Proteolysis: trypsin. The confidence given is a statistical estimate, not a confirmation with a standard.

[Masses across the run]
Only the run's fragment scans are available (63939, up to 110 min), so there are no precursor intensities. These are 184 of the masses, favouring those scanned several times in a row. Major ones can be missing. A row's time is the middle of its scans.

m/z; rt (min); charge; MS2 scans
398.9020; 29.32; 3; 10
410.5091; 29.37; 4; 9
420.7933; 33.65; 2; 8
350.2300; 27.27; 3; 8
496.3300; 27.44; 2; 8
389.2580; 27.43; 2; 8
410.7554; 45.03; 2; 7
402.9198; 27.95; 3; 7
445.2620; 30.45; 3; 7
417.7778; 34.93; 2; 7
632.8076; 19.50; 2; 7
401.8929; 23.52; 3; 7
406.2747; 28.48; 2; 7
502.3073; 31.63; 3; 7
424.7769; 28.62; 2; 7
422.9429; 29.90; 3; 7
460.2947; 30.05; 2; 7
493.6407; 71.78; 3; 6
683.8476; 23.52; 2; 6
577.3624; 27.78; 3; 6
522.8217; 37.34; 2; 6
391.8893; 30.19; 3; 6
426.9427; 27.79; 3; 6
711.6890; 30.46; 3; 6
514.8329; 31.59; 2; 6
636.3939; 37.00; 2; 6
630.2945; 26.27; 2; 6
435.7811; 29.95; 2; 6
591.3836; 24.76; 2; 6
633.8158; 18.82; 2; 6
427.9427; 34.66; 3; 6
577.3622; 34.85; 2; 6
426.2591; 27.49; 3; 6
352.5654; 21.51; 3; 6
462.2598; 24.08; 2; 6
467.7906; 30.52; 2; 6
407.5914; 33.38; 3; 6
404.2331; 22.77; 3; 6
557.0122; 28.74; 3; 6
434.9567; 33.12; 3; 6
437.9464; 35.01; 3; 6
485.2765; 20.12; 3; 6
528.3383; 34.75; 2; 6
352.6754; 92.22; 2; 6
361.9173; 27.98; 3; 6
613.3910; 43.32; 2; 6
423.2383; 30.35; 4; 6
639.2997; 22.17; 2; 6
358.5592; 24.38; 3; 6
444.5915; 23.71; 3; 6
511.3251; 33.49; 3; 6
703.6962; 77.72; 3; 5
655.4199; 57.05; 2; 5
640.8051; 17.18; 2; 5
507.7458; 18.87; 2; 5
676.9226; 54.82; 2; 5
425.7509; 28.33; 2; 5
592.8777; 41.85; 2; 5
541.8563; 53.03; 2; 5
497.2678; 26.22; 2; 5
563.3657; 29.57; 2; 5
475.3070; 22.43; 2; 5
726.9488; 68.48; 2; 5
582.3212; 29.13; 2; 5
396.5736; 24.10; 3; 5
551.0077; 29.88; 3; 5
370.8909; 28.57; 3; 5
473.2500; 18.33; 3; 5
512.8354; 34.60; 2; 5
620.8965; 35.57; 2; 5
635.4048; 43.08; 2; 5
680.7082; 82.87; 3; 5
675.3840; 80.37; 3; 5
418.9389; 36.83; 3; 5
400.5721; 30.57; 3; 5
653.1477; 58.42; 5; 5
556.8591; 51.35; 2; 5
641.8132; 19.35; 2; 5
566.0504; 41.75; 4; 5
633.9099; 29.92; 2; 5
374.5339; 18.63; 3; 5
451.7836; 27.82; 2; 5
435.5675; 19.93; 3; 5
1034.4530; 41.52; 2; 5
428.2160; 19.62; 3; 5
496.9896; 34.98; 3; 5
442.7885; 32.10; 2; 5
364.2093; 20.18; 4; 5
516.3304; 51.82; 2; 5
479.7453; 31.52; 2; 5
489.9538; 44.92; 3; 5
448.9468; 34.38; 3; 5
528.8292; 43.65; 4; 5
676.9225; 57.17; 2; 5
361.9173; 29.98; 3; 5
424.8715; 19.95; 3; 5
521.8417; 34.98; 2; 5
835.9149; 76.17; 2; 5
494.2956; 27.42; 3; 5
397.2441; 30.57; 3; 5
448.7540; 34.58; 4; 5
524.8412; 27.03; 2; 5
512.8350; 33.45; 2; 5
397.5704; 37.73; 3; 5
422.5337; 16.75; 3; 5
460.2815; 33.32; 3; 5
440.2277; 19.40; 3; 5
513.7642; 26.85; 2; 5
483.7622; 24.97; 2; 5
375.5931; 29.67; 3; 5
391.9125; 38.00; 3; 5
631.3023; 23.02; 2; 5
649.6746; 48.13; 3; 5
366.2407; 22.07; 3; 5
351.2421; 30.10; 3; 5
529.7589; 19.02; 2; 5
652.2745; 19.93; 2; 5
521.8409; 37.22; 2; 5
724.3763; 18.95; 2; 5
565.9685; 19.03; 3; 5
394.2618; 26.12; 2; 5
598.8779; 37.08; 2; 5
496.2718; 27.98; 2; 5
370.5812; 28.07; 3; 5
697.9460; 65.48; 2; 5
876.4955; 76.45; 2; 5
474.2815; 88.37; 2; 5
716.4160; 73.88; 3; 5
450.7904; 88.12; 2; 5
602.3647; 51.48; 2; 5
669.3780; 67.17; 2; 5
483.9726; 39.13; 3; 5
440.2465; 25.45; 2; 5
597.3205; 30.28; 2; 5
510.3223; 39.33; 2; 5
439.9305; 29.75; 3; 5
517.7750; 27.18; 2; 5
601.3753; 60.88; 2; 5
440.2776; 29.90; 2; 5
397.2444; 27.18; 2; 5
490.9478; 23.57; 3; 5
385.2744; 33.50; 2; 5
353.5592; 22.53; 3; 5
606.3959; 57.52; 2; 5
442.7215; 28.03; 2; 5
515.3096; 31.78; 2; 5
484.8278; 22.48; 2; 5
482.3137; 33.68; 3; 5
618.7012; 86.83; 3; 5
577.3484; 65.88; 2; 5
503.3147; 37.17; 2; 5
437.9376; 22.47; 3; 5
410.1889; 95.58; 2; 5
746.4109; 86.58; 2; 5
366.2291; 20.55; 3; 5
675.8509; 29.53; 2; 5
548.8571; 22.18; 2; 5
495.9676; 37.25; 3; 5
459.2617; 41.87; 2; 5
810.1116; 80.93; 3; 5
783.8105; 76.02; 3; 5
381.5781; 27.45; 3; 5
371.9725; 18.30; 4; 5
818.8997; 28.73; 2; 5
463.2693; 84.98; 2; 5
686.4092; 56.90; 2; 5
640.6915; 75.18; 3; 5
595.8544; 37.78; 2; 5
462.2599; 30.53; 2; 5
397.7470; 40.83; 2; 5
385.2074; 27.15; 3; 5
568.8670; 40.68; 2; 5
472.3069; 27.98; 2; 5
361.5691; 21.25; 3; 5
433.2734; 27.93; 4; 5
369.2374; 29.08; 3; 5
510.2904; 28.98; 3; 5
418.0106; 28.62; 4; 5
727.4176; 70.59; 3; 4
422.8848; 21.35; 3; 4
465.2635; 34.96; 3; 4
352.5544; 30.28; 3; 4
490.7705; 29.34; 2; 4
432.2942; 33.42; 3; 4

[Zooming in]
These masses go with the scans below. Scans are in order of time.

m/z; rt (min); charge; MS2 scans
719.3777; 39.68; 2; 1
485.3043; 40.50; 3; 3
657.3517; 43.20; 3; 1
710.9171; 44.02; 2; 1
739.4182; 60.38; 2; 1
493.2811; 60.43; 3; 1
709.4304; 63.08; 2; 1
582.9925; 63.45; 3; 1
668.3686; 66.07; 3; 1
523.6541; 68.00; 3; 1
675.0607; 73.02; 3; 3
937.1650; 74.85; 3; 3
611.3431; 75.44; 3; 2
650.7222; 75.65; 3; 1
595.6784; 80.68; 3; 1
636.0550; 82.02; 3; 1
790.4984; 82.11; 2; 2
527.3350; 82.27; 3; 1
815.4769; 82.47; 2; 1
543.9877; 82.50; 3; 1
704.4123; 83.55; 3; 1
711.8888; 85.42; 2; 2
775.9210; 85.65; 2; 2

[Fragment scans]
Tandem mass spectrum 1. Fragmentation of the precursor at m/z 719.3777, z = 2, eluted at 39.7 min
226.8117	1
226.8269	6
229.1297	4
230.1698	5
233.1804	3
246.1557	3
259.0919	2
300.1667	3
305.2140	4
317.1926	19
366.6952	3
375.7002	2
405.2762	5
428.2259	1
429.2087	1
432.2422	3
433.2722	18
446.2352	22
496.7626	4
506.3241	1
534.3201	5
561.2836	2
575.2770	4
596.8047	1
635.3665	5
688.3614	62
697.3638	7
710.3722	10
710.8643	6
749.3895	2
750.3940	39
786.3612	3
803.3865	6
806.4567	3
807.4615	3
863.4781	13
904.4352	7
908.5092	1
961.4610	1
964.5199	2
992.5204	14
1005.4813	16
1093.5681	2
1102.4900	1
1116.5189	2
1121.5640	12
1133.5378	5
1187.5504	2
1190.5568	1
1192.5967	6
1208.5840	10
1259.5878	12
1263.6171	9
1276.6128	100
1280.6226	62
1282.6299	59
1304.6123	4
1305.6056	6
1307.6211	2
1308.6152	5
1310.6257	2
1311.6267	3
What each peak is: y2 +AR 246.1557; y3 +A 317.1926; y4 +E 446.2352; y5 +E 575.2770; y6 +I 688.3614; y7 +D 803.3865; y8 +T 904.4352; y9 +T 1005.4813; b1 +(tmtpro)-Q 433.2722; b2 +T 534.3201; b3 +T 635.3665; b4 +D 750.3940; b5 +I 863.4781; b6 +E 992.5204; b7 +E 1121.5640; b8 +A 1192.5967; y2-NH3 229.1297; y3-NH3 300.1667; y4-H2O 428.2259; y4-NH3 429.2087; y7-NH3 786.3612; a1 405.2762; a2 506.3241; a6 964.5199; a7 1093.5681; parent-H2O++ 710.3722; parent-NH3++ 710.8643; internal-EE 259.0919; intact tag 305.2140
Best candidate: (tmtpro)-QTTDIEEAAR (high)

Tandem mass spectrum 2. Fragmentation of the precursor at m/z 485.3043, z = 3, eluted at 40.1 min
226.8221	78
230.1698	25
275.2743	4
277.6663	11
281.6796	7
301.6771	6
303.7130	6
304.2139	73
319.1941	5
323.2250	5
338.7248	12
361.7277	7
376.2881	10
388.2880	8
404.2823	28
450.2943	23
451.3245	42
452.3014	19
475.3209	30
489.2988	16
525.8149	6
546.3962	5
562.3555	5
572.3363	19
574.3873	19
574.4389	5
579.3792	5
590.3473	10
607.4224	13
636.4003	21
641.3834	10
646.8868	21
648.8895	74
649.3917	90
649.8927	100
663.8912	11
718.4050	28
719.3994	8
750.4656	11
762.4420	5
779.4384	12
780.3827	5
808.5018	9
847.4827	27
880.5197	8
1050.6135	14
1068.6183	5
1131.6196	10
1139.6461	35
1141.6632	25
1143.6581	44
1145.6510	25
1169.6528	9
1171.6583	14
What each peak is: y2 +K(tmtpro)R 607.4224; y2++ 304.2139; y3++ +N(deam) 361.7277; y5 +TG 880.5197; y7 +AV 1050.6135; y7++ 525.8149; b1 +(tmtpro)-V 404.2823; b2 +A 475.3209; b3 +V 574.3873; b6 +TGN(deam) 847.4827; y4-NH3 762.4420; a1 376.2881; a3 546.3962
Best candidate: (tmtpro)-VAVTGN(deam)K(tmtpro)R (high)

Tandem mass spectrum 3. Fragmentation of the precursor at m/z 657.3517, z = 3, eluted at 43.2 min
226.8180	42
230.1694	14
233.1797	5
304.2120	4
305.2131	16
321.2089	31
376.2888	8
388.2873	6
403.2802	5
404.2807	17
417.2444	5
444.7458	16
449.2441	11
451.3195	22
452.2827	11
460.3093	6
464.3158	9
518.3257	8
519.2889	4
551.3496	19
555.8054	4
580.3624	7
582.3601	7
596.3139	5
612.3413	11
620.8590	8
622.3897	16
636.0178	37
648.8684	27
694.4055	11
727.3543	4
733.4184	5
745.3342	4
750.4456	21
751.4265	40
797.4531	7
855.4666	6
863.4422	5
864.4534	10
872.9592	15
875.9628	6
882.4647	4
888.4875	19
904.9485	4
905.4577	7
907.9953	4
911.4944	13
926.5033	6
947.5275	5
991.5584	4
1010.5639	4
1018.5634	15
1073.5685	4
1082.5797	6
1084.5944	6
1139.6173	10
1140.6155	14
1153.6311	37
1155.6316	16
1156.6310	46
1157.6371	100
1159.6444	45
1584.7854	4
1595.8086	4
What each peak is: y1 +K(tmtpro) 451.3195; y2 +E 580.3624; y4 +GG 694.4055; y5 +G 751.4265; y6 +H 888.4875; y6++ 444.7458; y8 +NA 1073.5685; b1 +(tmtpro)-F 452.2827; b2 +V 551.3496; b3 +A 622.3897; b4 +Q 750.4456; b4-NH3 733.4184; b6-CH4SO 947.5275; b7-CH4SO 1018.5634; parent-CH4SO+++ 636.0178; intact tag 305.2131
Best candidate: (tmtpro)-FVAQM(ox)NAHGGGEK(tmtpro) (high)

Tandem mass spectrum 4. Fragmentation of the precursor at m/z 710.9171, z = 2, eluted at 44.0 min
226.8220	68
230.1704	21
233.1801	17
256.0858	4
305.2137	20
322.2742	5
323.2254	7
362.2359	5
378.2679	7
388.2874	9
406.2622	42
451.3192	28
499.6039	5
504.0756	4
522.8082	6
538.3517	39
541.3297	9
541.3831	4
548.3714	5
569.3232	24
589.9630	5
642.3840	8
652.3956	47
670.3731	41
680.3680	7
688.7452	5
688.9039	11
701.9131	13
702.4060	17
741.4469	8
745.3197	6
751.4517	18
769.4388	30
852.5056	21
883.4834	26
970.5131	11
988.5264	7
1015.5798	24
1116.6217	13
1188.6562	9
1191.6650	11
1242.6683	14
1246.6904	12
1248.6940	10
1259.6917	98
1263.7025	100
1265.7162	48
What each peak is: y1 +K(tmtpro) 451.3192; y2 +S 538.3517; y3 +N 652.3956; y4 +V 751.4517; y5 +T 852.5056; y6 +Y 1015.5798; b1 +(tmtpro)-T 406.2622; b2 +Y 569.3232; b3 +T 670.3731; b4 +V 769.4388; b5 +N 883.4834; b6 +S 970.5131; a1 378.2679; a2 541.3297; a3 642.3840; a4 741.4469; parent-H2O++ 701.9131; parent-NH3++ 702.4060; intact tag 305.2137
Best candidate: (tmtpro)-TYTVNSK(tmtpro) (high)

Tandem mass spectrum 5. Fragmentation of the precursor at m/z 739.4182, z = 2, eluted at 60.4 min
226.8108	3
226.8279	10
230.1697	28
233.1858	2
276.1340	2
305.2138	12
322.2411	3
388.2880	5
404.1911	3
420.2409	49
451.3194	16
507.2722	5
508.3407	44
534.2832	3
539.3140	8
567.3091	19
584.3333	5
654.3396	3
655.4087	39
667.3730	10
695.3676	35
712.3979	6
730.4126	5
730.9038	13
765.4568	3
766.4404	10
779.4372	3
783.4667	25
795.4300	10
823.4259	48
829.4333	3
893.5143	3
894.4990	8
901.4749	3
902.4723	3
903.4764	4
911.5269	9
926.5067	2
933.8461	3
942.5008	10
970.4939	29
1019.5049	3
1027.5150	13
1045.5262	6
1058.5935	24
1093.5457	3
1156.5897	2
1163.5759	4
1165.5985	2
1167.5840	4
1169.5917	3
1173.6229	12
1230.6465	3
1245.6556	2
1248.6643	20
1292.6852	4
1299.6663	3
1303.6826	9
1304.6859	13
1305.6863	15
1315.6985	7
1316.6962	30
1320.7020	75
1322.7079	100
What each peak is: y1 +K(tmtpro) 451.3194; y2 +G 508.3407; y3 +F 655.4087; y4 +Q 783.4667; y5 +Q 911.5269; y6 +F 1058.5935; b1 +(tmtpro)-D 420.2409; b2 +F 567.3091; b3 +Q 695.3676; b4 +Q 823.4259; b5 +F 970.4939; b6 +G 1027.5150; y4-H2O 765.4568; y4-NH3 766.4404; y5-NH3 894.4990; a2 539.3140; a3 667.3730; a4 795.4300; a5 942.5008; parent-H2O++ 730.4126; parent-NH3++ 730.9038; internal-FQ 276.1340; internal-FQQ 404.1911; intact tag 305.2138
Best candidate: (tmtpro)-DFQQFGK(tmtpro) (high)

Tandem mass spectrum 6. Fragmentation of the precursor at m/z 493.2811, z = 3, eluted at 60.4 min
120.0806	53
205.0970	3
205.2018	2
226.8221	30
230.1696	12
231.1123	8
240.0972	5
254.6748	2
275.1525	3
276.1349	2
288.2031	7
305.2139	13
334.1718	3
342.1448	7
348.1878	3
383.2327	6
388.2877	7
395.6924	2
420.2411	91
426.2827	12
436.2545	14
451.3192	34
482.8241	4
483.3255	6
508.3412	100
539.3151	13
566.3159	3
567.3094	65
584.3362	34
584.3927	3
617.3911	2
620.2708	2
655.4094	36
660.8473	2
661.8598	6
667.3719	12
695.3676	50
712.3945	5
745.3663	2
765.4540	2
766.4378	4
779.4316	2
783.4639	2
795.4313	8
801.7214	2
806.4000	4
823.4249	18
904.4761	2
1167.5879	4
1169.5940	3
The same neutral mass as scan 5, in a different charge state and at about the same time. Recurring here: scan 5's b1, b2, b3, b4, y1, y2, y3 and y4.
What each peak is: y1 +K(tmtpro) 451.3192; y2 +G 508.3412; y2++ 254.6748; y3 +F 655.4094; y4 +Q 783.4639; b1 +(tmtpro)-D 420.2411; b2 +F 567.3094; b3 +Q 695.3676; b4 +Q 823.4249; y4-H2O 765.4540; y4-NH3 766.4378; b4-NH3 806.4000; a2 539.3151; a3 667.3719; a4 795.4313; internal-FG 205.0970; internal-FQ 276.1349; imm. F 120.0806; intact tag 305.2139
Best candidate: (tmtpro)-DFQQFGK(tmtpro) (high)

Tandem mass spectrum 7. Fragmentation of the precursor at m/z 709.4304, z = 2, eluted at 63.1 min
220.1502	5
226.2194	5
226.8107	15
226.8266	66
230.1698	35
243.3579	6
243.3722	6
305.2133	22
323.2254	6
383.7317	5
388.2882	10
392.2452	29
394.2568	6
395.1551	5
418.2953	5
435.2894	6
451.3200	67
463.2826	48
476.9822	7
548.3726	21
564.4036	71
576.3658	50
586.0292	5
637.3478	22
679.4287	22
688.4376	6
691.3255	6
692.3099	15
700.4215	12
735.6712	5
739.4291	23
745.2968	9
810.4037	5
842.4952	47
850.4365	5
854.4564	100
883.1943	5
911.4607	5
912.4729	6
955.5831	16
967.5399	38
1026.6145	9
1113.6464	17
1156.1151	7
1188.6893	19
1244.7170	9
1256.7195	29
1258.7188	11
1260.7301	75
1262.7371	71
What each peak is: y1 +K(tmtpro) 451.3200; y2 +I 564.4036; y3 +D 679.4287; y4 +Y 842.4952; y5 +I 955.5831; y6 +A 1026.6145; b1 +(tmtpro)-S 392.2452; b2 +A 463.2826; b3 +I 576.3658; b4 +Y 739.4291; b5 +D 854.4564; b6 +I 967.5399; a2 435.2894; a3 548.3726; parent-H2O++ 700.4215; intact tag 305.2133
Best candidate: (tmtpro)-SAIYDIK(tmtpro) (high)

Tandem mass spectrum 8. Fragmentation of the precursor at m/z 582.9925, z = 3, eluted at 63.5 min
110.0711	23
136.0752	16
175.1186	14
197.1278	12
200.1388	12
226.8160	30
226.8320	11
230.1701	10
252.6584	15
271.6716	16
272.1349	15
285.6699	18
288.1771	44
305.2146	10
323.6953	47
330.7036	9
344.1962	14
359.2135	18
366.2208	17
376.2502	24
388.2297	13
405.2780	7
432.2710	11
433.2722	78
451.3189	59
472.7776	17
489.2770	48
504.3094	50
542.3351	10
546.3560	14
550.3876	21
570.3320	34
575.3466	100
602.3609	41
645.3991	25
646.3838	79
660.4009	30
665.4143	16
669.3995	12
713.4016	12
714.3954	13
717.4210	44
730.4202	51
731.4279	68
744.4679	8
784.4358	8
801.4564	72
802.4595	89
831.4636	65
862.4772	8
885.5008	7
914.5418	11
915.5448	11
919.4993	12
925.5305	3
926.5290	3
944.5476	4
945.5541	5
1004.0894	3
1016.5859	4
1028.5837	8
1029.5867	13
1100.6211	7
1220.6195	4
What each peak is: y1 +K(tmtpro) 451.3189; y2 +V 550.3876; y3 +D 665.4143; y5 +GY 885.5008; b1 +(tmtpro)-Q 433.2722; b2 +L 546.3560; b3 +N 660.4009; b5 +AM 862.4772; b6 +G 919.4993; a1 405.2780; imm. Y 136.0752; intact tag 305.2146
Best candidate: (tmtpro)-QLNAMGYDVK(tmtpro) (high)
Probable co-eluting peptide: (tmtpro)-AQAAANIAQLTVNR (3+), giving y1 175.1186; y3 388.2297; y4 489.2770; b2 504.3094; b3 575.3466; y5 602.3609; b4 646.3838; b5 717.4210; y6 730.4202; y7 801.4564; b6 831.4636; y8 914.5418; b7 944.5476; y9 1028.5837

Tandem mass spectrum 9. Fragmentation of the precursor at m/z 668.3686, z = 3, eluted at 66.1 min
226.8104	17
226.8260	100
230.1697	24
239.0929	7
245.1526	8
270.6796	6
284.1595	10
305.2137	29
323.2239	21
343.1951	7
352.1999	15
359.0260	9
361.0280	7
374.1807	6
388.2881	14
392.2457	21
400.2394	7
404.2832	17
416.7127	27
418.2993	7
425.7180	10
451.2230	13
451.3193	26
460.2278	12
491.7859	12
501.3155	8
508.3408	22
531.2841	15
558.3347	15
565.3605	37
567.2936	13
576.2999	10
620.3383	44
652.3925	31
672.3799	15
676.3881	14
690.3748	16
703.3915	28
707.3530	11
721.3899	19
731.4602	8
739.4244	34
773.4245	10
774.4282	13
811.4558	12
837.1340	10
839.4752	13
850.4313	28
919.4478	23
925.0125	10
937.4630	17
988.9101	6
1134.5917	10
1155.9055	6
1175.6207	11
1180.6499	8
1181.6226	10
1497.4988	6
What each peak is: y1 +K(tmtpro) 451.3193; y2 +G 508.3408; y3 +G 565.3605; y4 +S 652.3925; y5 +S 739.4244; b1 +(tmtpro)-S 392.2457; b3 +PM 620.3383; b4 +T 721.3899; b5 +E 850.4313; b6 +S 937.4630; b6-H2O 919.4478; intact tag 305.2137
Best candidate: (tmtpro)-SPMTESLTLSSGGK(tmtpro) (high)

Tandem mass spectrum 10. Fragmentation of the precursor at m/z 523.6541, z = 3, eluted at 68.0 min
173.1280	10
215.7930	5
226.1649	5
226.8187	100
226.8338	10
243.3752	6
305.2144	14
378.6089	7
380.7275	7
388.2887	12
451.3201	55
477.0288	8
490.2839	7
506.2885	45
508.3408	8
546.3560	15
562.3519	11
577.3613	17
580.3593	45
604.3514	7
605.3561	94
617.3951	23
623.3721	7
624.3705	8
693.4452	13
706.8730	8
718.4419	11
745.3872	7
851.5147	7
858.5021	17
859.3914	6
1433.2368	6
What each peak is: y1 +K(tmtpro) 451.3201; y1++ 226.1649; y2 +E 580.3593; y3 +L 693.4452; y5 +AS 851.5147; b2 +(tmtpro)-SN 506.2885; b3 +V 605.3561; b4 +I 718.4419; y2-H2O 562.3519; b6-H2O 858.5021; a3 577.3613; intact tag 305.2144
Best candidate: (tmtpro)-SNVIASLEK(tmtpro) (fairly high)

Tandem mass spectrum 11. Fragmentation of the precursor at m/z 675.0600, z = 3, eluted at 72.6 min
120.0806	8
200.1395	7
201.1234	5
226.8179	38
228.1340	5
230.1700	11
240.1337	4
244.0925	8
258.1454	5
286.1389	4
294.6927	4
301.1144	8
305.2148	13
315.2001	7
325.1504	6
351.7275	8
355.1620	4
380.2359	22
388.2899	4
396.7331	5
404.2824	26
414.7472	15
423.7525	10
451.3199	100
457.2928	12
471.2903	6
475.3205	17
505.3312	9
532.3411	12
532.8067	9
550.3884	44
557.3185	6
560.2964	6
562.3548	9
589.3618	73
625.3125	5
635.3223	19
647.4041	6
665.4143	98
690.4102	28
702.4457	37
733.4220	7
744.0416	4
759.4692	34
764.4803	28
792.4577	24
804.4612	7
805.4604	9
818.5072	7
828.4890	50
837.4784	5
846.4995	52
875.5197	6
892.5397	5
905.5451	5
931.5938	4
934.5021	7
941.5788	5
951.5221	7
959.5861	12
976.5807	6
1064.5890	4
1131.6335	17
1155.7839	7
What each peak is: y1 +K(tmtpro) 451.3199; y2 +V 550.3884; y3 +N(deam) 665.4143; y4 +V 764.4803; y5 +Q 892.5397; y7 +GD 1064.5890; b1 +(tmtpro)-V 404.2824; b2 +A 475.3205; b3 +N 589.3618; b4 +L 702.4457; b5 +G 759.4692; b6 +S 846.4995; b7 +L 959.5861; b9 +GD 1131.6335; y3-H2O 647.4041; y5-NH3 875.5197; b6-H2O 828.4890; b7-H2O 941.5788; a6 818.5072; a7 931.5938; internal-NL-CO 200.1395; internal-SL 201.1234; internal-NL 228.1340; internal-LGS-H2O 240.1337; internal-DQ 244.0925; internal-LGS 258.1454; internal-LGD 286.1389; internal-GDQ 301.1144; intact tag 305.2148
Best candidate: (tmtpro)-VANLGSLGDQVN(deam)VK(tmtpro) (high)

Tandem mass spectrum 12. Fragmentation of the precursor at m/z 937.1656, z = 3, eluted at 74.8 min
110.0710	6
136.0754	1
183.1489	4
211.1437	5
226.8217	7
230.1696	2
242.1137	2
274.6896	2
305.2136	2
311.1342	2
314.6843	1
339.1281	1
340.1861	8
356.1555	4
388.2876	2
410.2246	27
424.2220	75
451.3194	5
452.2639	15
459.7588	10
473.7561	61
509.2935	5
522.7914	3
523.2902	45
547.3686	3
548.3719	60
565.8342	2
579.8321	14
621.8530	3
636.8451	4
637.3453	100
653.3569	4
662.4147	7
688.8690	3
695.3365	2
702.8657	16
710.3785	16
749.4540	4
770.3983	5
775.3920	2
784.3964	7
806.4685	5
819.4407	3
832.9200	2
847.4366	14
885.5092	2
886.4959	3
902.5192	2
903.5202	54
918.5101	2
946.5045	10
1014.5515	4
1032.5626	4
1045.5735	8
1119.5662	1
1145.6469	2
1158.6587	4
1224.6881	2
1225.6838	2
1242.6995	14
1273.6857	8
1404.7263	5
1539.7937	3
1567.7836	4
What each peak is: y1 +K(tmtpro) 451.3194; y2 +P 548.3719; y2++ 274.6896; y3 +N 662.4147; y5 +GS 806.4685; y6 +P 903.5202; y6++ 452.2639; y7 +E 1032.5626; y8 +L 1145.6469; y9 +P 1242.6995; y9++ 621.8530; b3 +(tmtpro)-GQY 653.3569; b4 +G 710.3785; b5 +H 847.4366; b5++ 424.2220; b6 +V 946.5045; b6++ 473.7561; b7 +V 1045.5735; b7++ 523.2902; b8 +I 1158.6587; b8++ 579.8321; b9 +D 1273.6857; b9++ 637.3453; b10 +M 1404.7263; b10++ 702.8657; b11 +Y 1567.7836; b11++ 784.3964; b12++ +P 832.9200; y6-H2O 885.5092; y6-NH3 886.4959; y7-H2O 1014.5515; y9-H2O 1224.6881; y9-NH3 1225.6838; b11-H2O++ 775.3920; a5 819.4407; a6 918.5101; a11 1539.7937; internal-PL-CO 183.1489; internal-PL 211.1437; internal-PGS 242.1137; internal-PLE 340.1861; internal-PGSN 356.1555; imm. H 110.0710; imm. Y 136.0754; intact tag 305.2136
Best candidate: (tmtpro)-GQYGHVVIDMYPLEPGSNPK(tmtpro) (high)

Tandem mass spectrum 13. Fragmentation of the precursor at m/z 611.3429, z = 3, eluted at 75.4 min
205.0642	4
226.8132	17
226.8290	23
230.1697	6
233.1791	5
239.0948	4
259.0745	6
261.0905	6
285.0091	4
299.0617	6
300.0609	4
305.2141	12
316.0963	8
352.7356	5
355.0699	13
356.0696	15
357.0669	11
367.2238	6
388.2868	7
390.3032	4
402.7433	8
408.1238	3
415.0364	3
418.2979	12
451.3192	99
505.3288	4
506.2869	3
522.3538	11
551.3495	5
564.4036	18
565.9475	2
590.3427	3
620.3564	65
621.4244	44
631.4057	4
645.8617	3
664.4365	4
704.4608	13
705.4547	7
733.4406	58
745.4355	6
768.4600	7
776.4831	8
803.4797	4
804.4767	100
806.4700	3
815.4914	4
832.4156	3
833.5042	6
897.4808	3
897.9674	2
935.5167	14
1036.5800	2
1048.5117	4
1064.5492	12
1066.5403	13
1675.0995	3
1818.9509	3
What each peak is: y1 +K(tmtpro) 451.3192; y2 +L 564.4036; y3 +G 621.4244; y4 +M(ox) 768.4600; b1 +(tmtpro)-L 418.2979; b2 +S 505.3288; b3 +D 620.3564; b4 +L 733.4406; b5 +A 804.4767; b6 +M 935.5167; y4-CH4SO 704.4608; y5-CH4SO 833.5042; a1 390.3032; a5 776.4831; internal-M(ox)G 205.0642; internal-ME 261.0905; internal-MEM(ox) 408.1238; intact tag 305.2141
Best candidate: (tmtpro)-LSDLAMEM(ox)GLK(tmtpro) (high)

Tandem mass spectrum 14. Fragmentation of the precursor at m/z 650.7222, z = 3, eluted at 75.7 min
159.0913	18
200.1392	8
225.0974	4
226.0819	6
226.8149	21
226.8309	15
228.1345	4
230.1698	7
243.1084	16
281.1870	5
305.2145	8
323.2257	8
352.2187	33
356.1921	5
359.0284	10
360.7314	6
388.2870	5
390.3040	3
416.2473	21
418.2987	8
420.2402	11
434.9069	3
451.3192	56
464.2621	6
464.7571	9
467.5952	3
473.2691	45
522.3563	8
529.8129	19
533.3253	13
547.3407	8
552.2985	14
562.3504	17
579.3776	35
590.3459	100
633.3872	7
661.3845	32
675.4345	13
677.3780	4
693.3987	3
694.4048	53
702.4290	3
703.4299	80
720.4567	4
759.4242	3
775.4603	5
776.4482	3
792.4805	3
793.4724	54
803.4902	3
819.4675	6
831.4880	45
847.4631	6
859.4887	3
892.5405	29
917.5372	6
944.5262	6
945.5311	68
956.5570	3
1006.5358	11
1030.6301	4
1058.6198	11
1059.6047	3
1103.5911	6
What each peak is: y1 +K(tmtpro) 451.3192; y2 +Q 579.3776; y3 +D 694.4048; y4 +V 793.4724; y5 +V 892.5405; b1 +(tmtpro)-D 420.2402; b2 +L 533.3253; b3 +G 590.3459; b4 +L 703.4299; b5 +Q 831.4880; b6 +N 945.5311; b7 +I 1058.6198; y3-NH3 677.3780; y4-H2O 775.4603; y4-NH3 776.4482; a3 562.3504; a4 675.4345; a5 803.4902; a6 917.5372; internal-NI-CO 200.1392; internal-NI 228.1345; internal-QN 243.1084; internal-LQN 356.1921; intact tag 305.2145
Best candidate: (tmtpro)-DLGLQNIVVDQK(tmtpro) (high)

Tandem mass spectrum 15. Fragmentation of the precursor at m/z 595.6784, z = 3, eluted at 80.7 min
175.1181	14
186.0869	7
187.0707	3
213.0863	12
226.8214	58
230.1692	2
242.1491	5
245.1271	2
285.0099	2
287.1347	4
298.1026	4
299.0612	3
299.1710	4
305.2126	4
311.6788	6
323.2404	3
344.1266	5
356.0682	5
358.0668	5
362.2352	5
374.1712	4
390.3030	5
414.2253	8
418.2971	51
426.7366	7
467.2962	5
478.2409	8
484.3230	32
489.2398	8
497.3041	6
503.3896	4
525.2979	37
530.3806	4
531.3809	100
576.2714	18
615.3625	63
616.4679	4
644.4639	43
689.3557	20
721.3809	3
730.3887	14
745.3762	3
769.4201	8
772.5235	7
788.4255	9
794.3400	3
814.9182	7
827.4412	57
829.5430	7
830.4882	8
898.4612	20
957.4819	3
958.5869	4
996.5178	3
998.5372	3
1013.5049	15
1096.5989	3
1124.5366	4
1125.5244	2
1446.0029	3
What each peak is: y1 +R 175.1181; y4 +PIV 484.3230; y5 +M 615.3625; y6 +D 730.3887; y7 +P 827.4412; y7++ 414.2253; y9 +GE 1013.5049; b1 +(tmtpro)-L 418.2971; b2 +I 531.3809; b3 +I 644.4639; b4 +Q 772.5235; b5 +G 829.5430; b6 +E 958.5869; y4-NH3 467.2962; y10-NH3 1124.5366; a1 390.3030; a2 503.3896; a3 616.4679; internal-QG 186.0869; internal-GE 187.0707; internal-PD 213.0863; internal-IQ 242.1491; internal-IQG 299.1710; internal-PDM 344.1266; intact tag 305.2126
Best candidate: (tmtpro)-LIIQGEPDMPIVR (high)

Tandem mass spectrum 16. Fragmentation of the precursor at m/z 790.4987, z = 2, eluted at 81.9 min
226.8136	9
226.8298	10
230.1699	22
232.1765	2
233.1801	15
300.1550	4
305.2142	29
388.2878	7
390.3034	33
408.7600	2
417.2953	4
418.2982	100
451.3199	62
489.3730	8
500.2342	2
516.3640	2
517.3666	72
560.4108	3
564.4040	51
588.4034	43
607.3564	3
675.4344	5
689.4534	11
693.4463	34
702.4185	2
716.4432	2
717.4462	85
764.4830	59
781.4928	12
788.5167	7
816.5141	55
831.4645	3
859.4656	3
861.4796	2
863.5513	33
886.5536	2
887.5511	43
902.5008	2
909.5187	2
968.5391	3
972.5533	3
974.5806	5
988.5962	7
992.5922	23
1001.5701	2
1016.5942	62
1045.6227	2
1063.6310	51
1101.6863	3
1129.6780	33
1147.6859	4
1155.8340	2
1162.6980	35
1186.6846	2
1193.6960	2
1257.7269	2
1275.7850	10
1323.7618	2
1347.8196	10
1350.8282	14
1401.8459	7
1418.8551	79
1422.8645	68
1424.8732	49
What each peak is: y1 +K(tmtpro) 451.3199; y2 +L 564.4040; y3 +E 693.4463; y4 +A 764.4830; y5 +V 863.5513; y6 +E 992.5922; y7 +A 1063.6310; y8 +V 1162.6980; b1 +(tmtpro)-L 418.2982; b2 +V 517.3666; b3 +A 588.4034; b4 +E 717.4462; b5 +V 816.5141; b6 +A 887.5511; b7 +E 1016.5942; b8 +L 1129.6780; y3-H2O 675.4344; y6-H2O 974.5806; y7-H2O 1045.6227; a1 390.3034; a2 489.3730; a3 560.4108; a4 689.4534; a5 788.5167; a7 988.5962; a8 1101.6863; parent-H2O++ 781.4928; internal-VAE 300.1550; intact tag 305.2142
Best candidate: (tmtpro)-LVAEVAELK(tmtpro) (high)

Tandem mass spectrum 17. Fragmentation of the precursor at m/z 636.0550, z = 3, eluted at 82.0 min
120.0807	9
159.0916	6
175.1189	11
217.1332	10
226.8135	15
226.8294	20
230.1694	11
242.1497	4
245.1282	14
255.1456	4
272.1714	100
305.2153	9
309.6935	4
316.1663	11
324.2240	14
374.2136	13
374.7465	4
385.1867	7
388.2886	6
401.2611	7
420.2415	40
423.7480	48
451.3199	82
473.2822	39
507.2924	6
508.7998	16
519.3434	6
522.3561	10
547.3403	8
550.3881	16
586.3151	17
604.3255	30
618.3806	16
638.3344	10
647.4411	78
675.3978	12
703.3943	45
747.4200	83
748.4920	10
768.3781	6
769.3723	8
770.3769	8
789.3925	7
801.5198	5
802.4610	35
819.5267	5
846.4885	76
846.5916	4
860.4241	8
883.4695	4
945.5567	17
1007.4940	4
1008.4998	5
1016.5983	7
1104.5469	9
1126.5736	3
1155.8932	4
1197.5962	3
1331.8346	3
What each peak is: y1 +K(tmtpro) 451.3199; y2 +V 550.3881; y3 +P 647.4411; y3++ 324.2240; y4 +T 748.4920; y4++ 374.7465; y5 +A 819.5267; b2 +(tmtpro)-EL 547.3403; b3 +A 618.3806; b4 +E 747.4200; b5 +V 846.4885; b6 +V 945.5567; b7 +A 1016.5983; y5-H2O 801.5198; y5-H2O++ 401.2611; a2 519.3434; internal-VAA 242.1497; intact tag 305.2153
Best candidate: (tmtpro)-ELAEVVAAATPVK(tmtpro) (high)

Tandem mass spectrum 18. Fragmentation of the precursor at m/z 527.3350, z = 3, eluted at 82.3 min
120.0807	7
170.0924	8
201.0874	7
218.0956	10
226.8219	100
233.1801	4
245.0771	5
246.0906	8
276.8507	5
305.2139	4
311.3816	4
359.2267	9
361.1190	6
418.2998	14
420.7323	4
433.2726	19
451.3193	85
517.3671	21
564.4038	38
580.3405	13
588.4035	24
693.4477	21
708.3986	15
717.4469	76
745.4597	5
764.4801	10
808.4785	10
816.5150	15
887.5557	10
The same neutral mass as scan 16, at another charge and at about the same time. Shared peaks include scan 16's b3, b4, b5, b6, y1, y2, y3 and y4.
What each peak is: y1 +K(tmtpro) 451.3193; y2 +L 564.4038; y3 +E 693.4477; y4 +A 764.4801; b1 +(tmtpro)-L 418.2998; b2 +V 517.3671; b3 +A 588.4035; b4 +E 717.4469; b5 +V 816.5150; b6 +A 887.5557; internal-AE 201.0874; intact tag 305.2139
Best candidate: (tmtpro)-LVAEVAELK(tmtpro) (high)

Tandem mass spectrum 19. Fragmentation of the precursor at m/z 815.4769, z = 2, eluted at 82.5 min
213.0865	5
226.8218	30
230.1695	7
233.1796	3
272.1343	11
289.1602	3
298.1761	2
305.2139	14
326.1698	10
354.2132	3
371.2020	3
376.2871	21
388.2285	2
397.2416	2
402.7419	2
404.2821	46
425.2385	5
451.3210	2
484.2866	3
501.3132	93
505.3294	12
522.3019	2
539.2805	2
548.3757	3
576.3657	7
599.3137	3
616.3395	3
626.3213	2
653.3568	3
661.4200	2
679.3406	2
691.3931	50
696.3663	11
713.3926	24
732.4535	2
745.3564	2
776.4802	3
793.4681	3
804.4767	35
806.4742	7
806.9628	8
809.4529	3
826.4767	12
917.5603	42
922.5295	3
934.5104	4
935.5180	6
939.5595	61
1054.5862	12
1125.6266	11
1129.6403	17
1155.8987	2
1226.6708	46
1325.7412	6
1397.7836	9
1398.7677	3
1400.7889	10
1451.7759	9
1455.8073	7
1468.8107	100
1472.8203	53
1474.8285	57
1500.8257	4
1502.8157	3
What each peak is: y2 +NR 289.1602; y3 +V 388.2285; y4 +L 501.3132; y5 +D 616.3395; y6 +P 713.3926; y7 +L 826.4767; y8 +I 939.5595; y9 +D 1054.5862; y10 +A 1125.6266; y11 +T 1226.6708; b1 +(tmtpro)-V 404.2821; b2 +T 505.3294; b3 +A 576.3657; b4 +D 691.3931; b5 +I 804.4767; b6 +L 917.5603; b8 +PD 1129.6403; y2-NH3 272.1343; y3-NH3 371.2020; y4-NH3 484.2866; y5-NH3 599.3137; y6-NH3 696.3663; y7-NH3 809.4529; y8-NH3 922.5295; a1 376.2871; a3 548.3757; a5 776.4802; parent-H2O++ 806.4742; parent-NH3++ 806.9628; internal-PD 213.0865; internal-LPD 326.1698; internal-PDLV 425.2385; internal-PDLVN 539.2805; intact tag 305.2139
Best candidate: (tmtpro)-VTADILPDLVNR (high)

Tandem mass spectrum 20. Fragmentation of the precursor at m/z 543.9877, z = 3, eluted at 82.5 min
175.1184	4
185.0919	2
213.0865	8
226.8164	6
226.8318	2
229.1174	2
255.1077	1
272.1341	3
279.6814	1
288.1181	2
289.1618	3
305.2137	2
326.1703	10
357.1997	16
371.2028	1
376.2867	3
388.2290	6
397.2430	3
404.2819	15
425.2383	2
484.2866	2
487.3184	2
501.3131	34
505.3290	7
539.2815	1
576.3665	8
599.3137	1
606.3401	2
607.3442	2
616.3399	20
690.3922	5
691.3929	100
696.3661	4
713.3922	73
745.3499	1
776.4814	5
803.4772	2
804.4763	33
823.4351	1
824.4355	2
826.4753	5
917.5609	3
The same neutral mass as scan 19, at another charge and at about the same time. The peaks in common include that scan's b5, b6, y2, y3, y4, y5, y6 and y7.
What each peak is: y1 +R 175.1184; y2 +N 289.1618; y3 +V 388.2290; y4 +L 501.3131; y5 +D 616.3399; y6 +P 713.3922; y6++ 357.1997; y7 +L 826.4753; b1 +(tmtpro)-V 404.2819; b2 +T 505.3290; b3 +A 576.3665; b4 +D 691.3929; b5 +I 804.4763; b6 +L 917.5609; y2-NH3 272.1341; y3-NH3 371.2028; y4-NH3 484.2866; y5-NH3 599.3137; y6-NH3 696.3661; b2-H2O 487.3184; a1 376.2867; a5 776.4814; internal-PD-CO 185.0919; internal-PD 213.0865; internal-DI 229.1174; internal-TAD 288.1181; internal-LPD 326.1703; internal-PDLV 425.2383; internal-PDLVN 539.2815; intact tag 305.2137
Best candidate: (tmtpro)-VTADILPDLVNR (high)

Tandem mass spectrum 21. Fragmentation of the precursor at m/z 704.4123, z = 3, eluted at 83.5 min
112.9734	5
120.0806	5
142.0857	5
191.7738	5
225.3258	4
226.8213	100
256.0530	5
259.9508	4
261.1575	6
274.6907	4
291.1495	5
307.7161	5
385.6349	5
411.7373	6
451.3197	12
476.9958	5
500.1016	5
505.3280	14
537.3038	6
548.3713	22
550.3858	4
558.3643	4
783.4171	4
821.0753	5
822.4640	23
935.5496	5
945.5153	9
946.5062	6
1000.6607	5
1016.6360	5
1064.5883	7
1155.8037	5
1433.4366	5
What each peak is: none
Best candidate: unidentified

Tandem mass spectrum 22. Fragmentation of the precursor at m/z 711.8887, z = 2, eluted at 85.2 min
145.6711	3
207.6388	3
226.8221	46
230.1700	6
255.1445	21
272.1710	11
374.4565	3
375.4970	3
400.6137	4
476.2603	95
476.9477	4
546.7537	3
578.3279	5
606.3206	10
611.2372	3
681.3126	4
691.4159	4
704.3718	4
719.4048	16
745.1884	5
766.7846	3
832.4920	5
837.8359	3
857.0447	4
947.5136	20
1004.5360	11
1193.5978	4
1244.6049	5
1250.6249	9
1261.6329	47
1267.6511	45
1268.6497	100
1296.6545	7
What each peak is: none
Best candidate: not identified

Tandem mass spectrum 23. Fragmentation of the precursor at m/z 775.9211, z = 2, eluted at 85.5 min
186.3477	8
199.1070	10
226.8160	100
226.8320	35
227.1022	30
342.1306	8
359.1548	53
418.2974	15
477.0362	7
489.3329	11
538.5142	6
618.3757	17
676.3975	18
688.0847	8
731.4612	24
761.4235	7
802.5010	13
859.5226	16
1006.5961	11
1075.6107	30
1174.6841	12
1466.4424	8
What each peak is: y3 +PEN 359.1548; b1 +(tmtpro)-I 418.2974; b2 +A 489.3329; b3 +E 618.3757; b4 +L 731.4612; b5 +A 802.5010; b6 +G 859.5226; b7 +F 1006.5961; y3-NH3 342.1306; b8-H2O 1075.6107; b9-H2O 1174.6841; internal-PE-CO 199.1070; internal-PE 227.1022
Best candidate: (tmtpro)-IAELAGFSVPEN (high)

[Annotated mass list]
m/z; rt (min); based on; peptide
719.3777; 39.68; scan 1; (tmtpro)-QTTDIEEAAR
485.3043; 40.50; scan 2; (tmtpro)-VAVTGN(deam)K(tmtpro)R
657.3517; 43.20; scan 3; (tmtpro)-FVAQM(ox)NAHGGGEK(tmtpro)
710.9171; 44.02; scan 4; (tmtpro)-TYTVNSK(tmtpro)
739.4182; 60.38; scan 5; (tmtpro)-DFQQFGK(tmtpro)
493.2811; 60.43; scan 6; (tmtpro)-DFQQFGK(tmtpro)
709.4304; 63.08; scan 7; (tmtpro)-SAIYDIK(tmtpro)
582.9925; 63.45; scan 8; (tmtpro)-QLNAMGYDVK(tmtpro)
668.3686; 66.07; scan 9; (tmtpro)-SPMTESLTLSSGGK(tmtpro)
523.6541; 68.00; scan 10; (tmtpro)-SNVIASLEK(tmtpro)
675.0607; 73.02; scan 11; (tmtpro)-VANLGSLGDQVN(deam)VK(tmtpro)
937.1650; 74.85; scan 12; (tmtpro)-GQYGHVVIDMYPLEPGSNPK(tmtpro)
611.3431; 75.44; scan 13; (tmtpro)-LSDLAMEM(ox)GLK(tmtpro)
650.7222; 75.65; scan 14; (tmtpro)-DLGLQNIVVDQK(tmtpro)
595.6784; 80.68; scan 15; (tmtpro)-LIIQGEPDMPIVR
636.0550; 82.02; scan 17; (tmtpro)-ELAEVVAAATPVK(tmtpro)
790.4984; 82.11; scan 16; (tmtpro)-LVAEVAELK(tmtpro)
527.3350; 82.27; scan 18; (tmtpro)-LVAEVAELK(tmtpro)
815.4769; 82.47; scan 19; (tmtpro)-VTADILPDLVNR
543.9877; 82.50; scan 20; (tmtpro)-VTADILPDLVNR
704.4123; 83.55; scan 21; no label
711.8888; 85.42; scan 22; no label
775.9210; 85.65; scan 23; (tmtpro)-IAELAGFSVPEN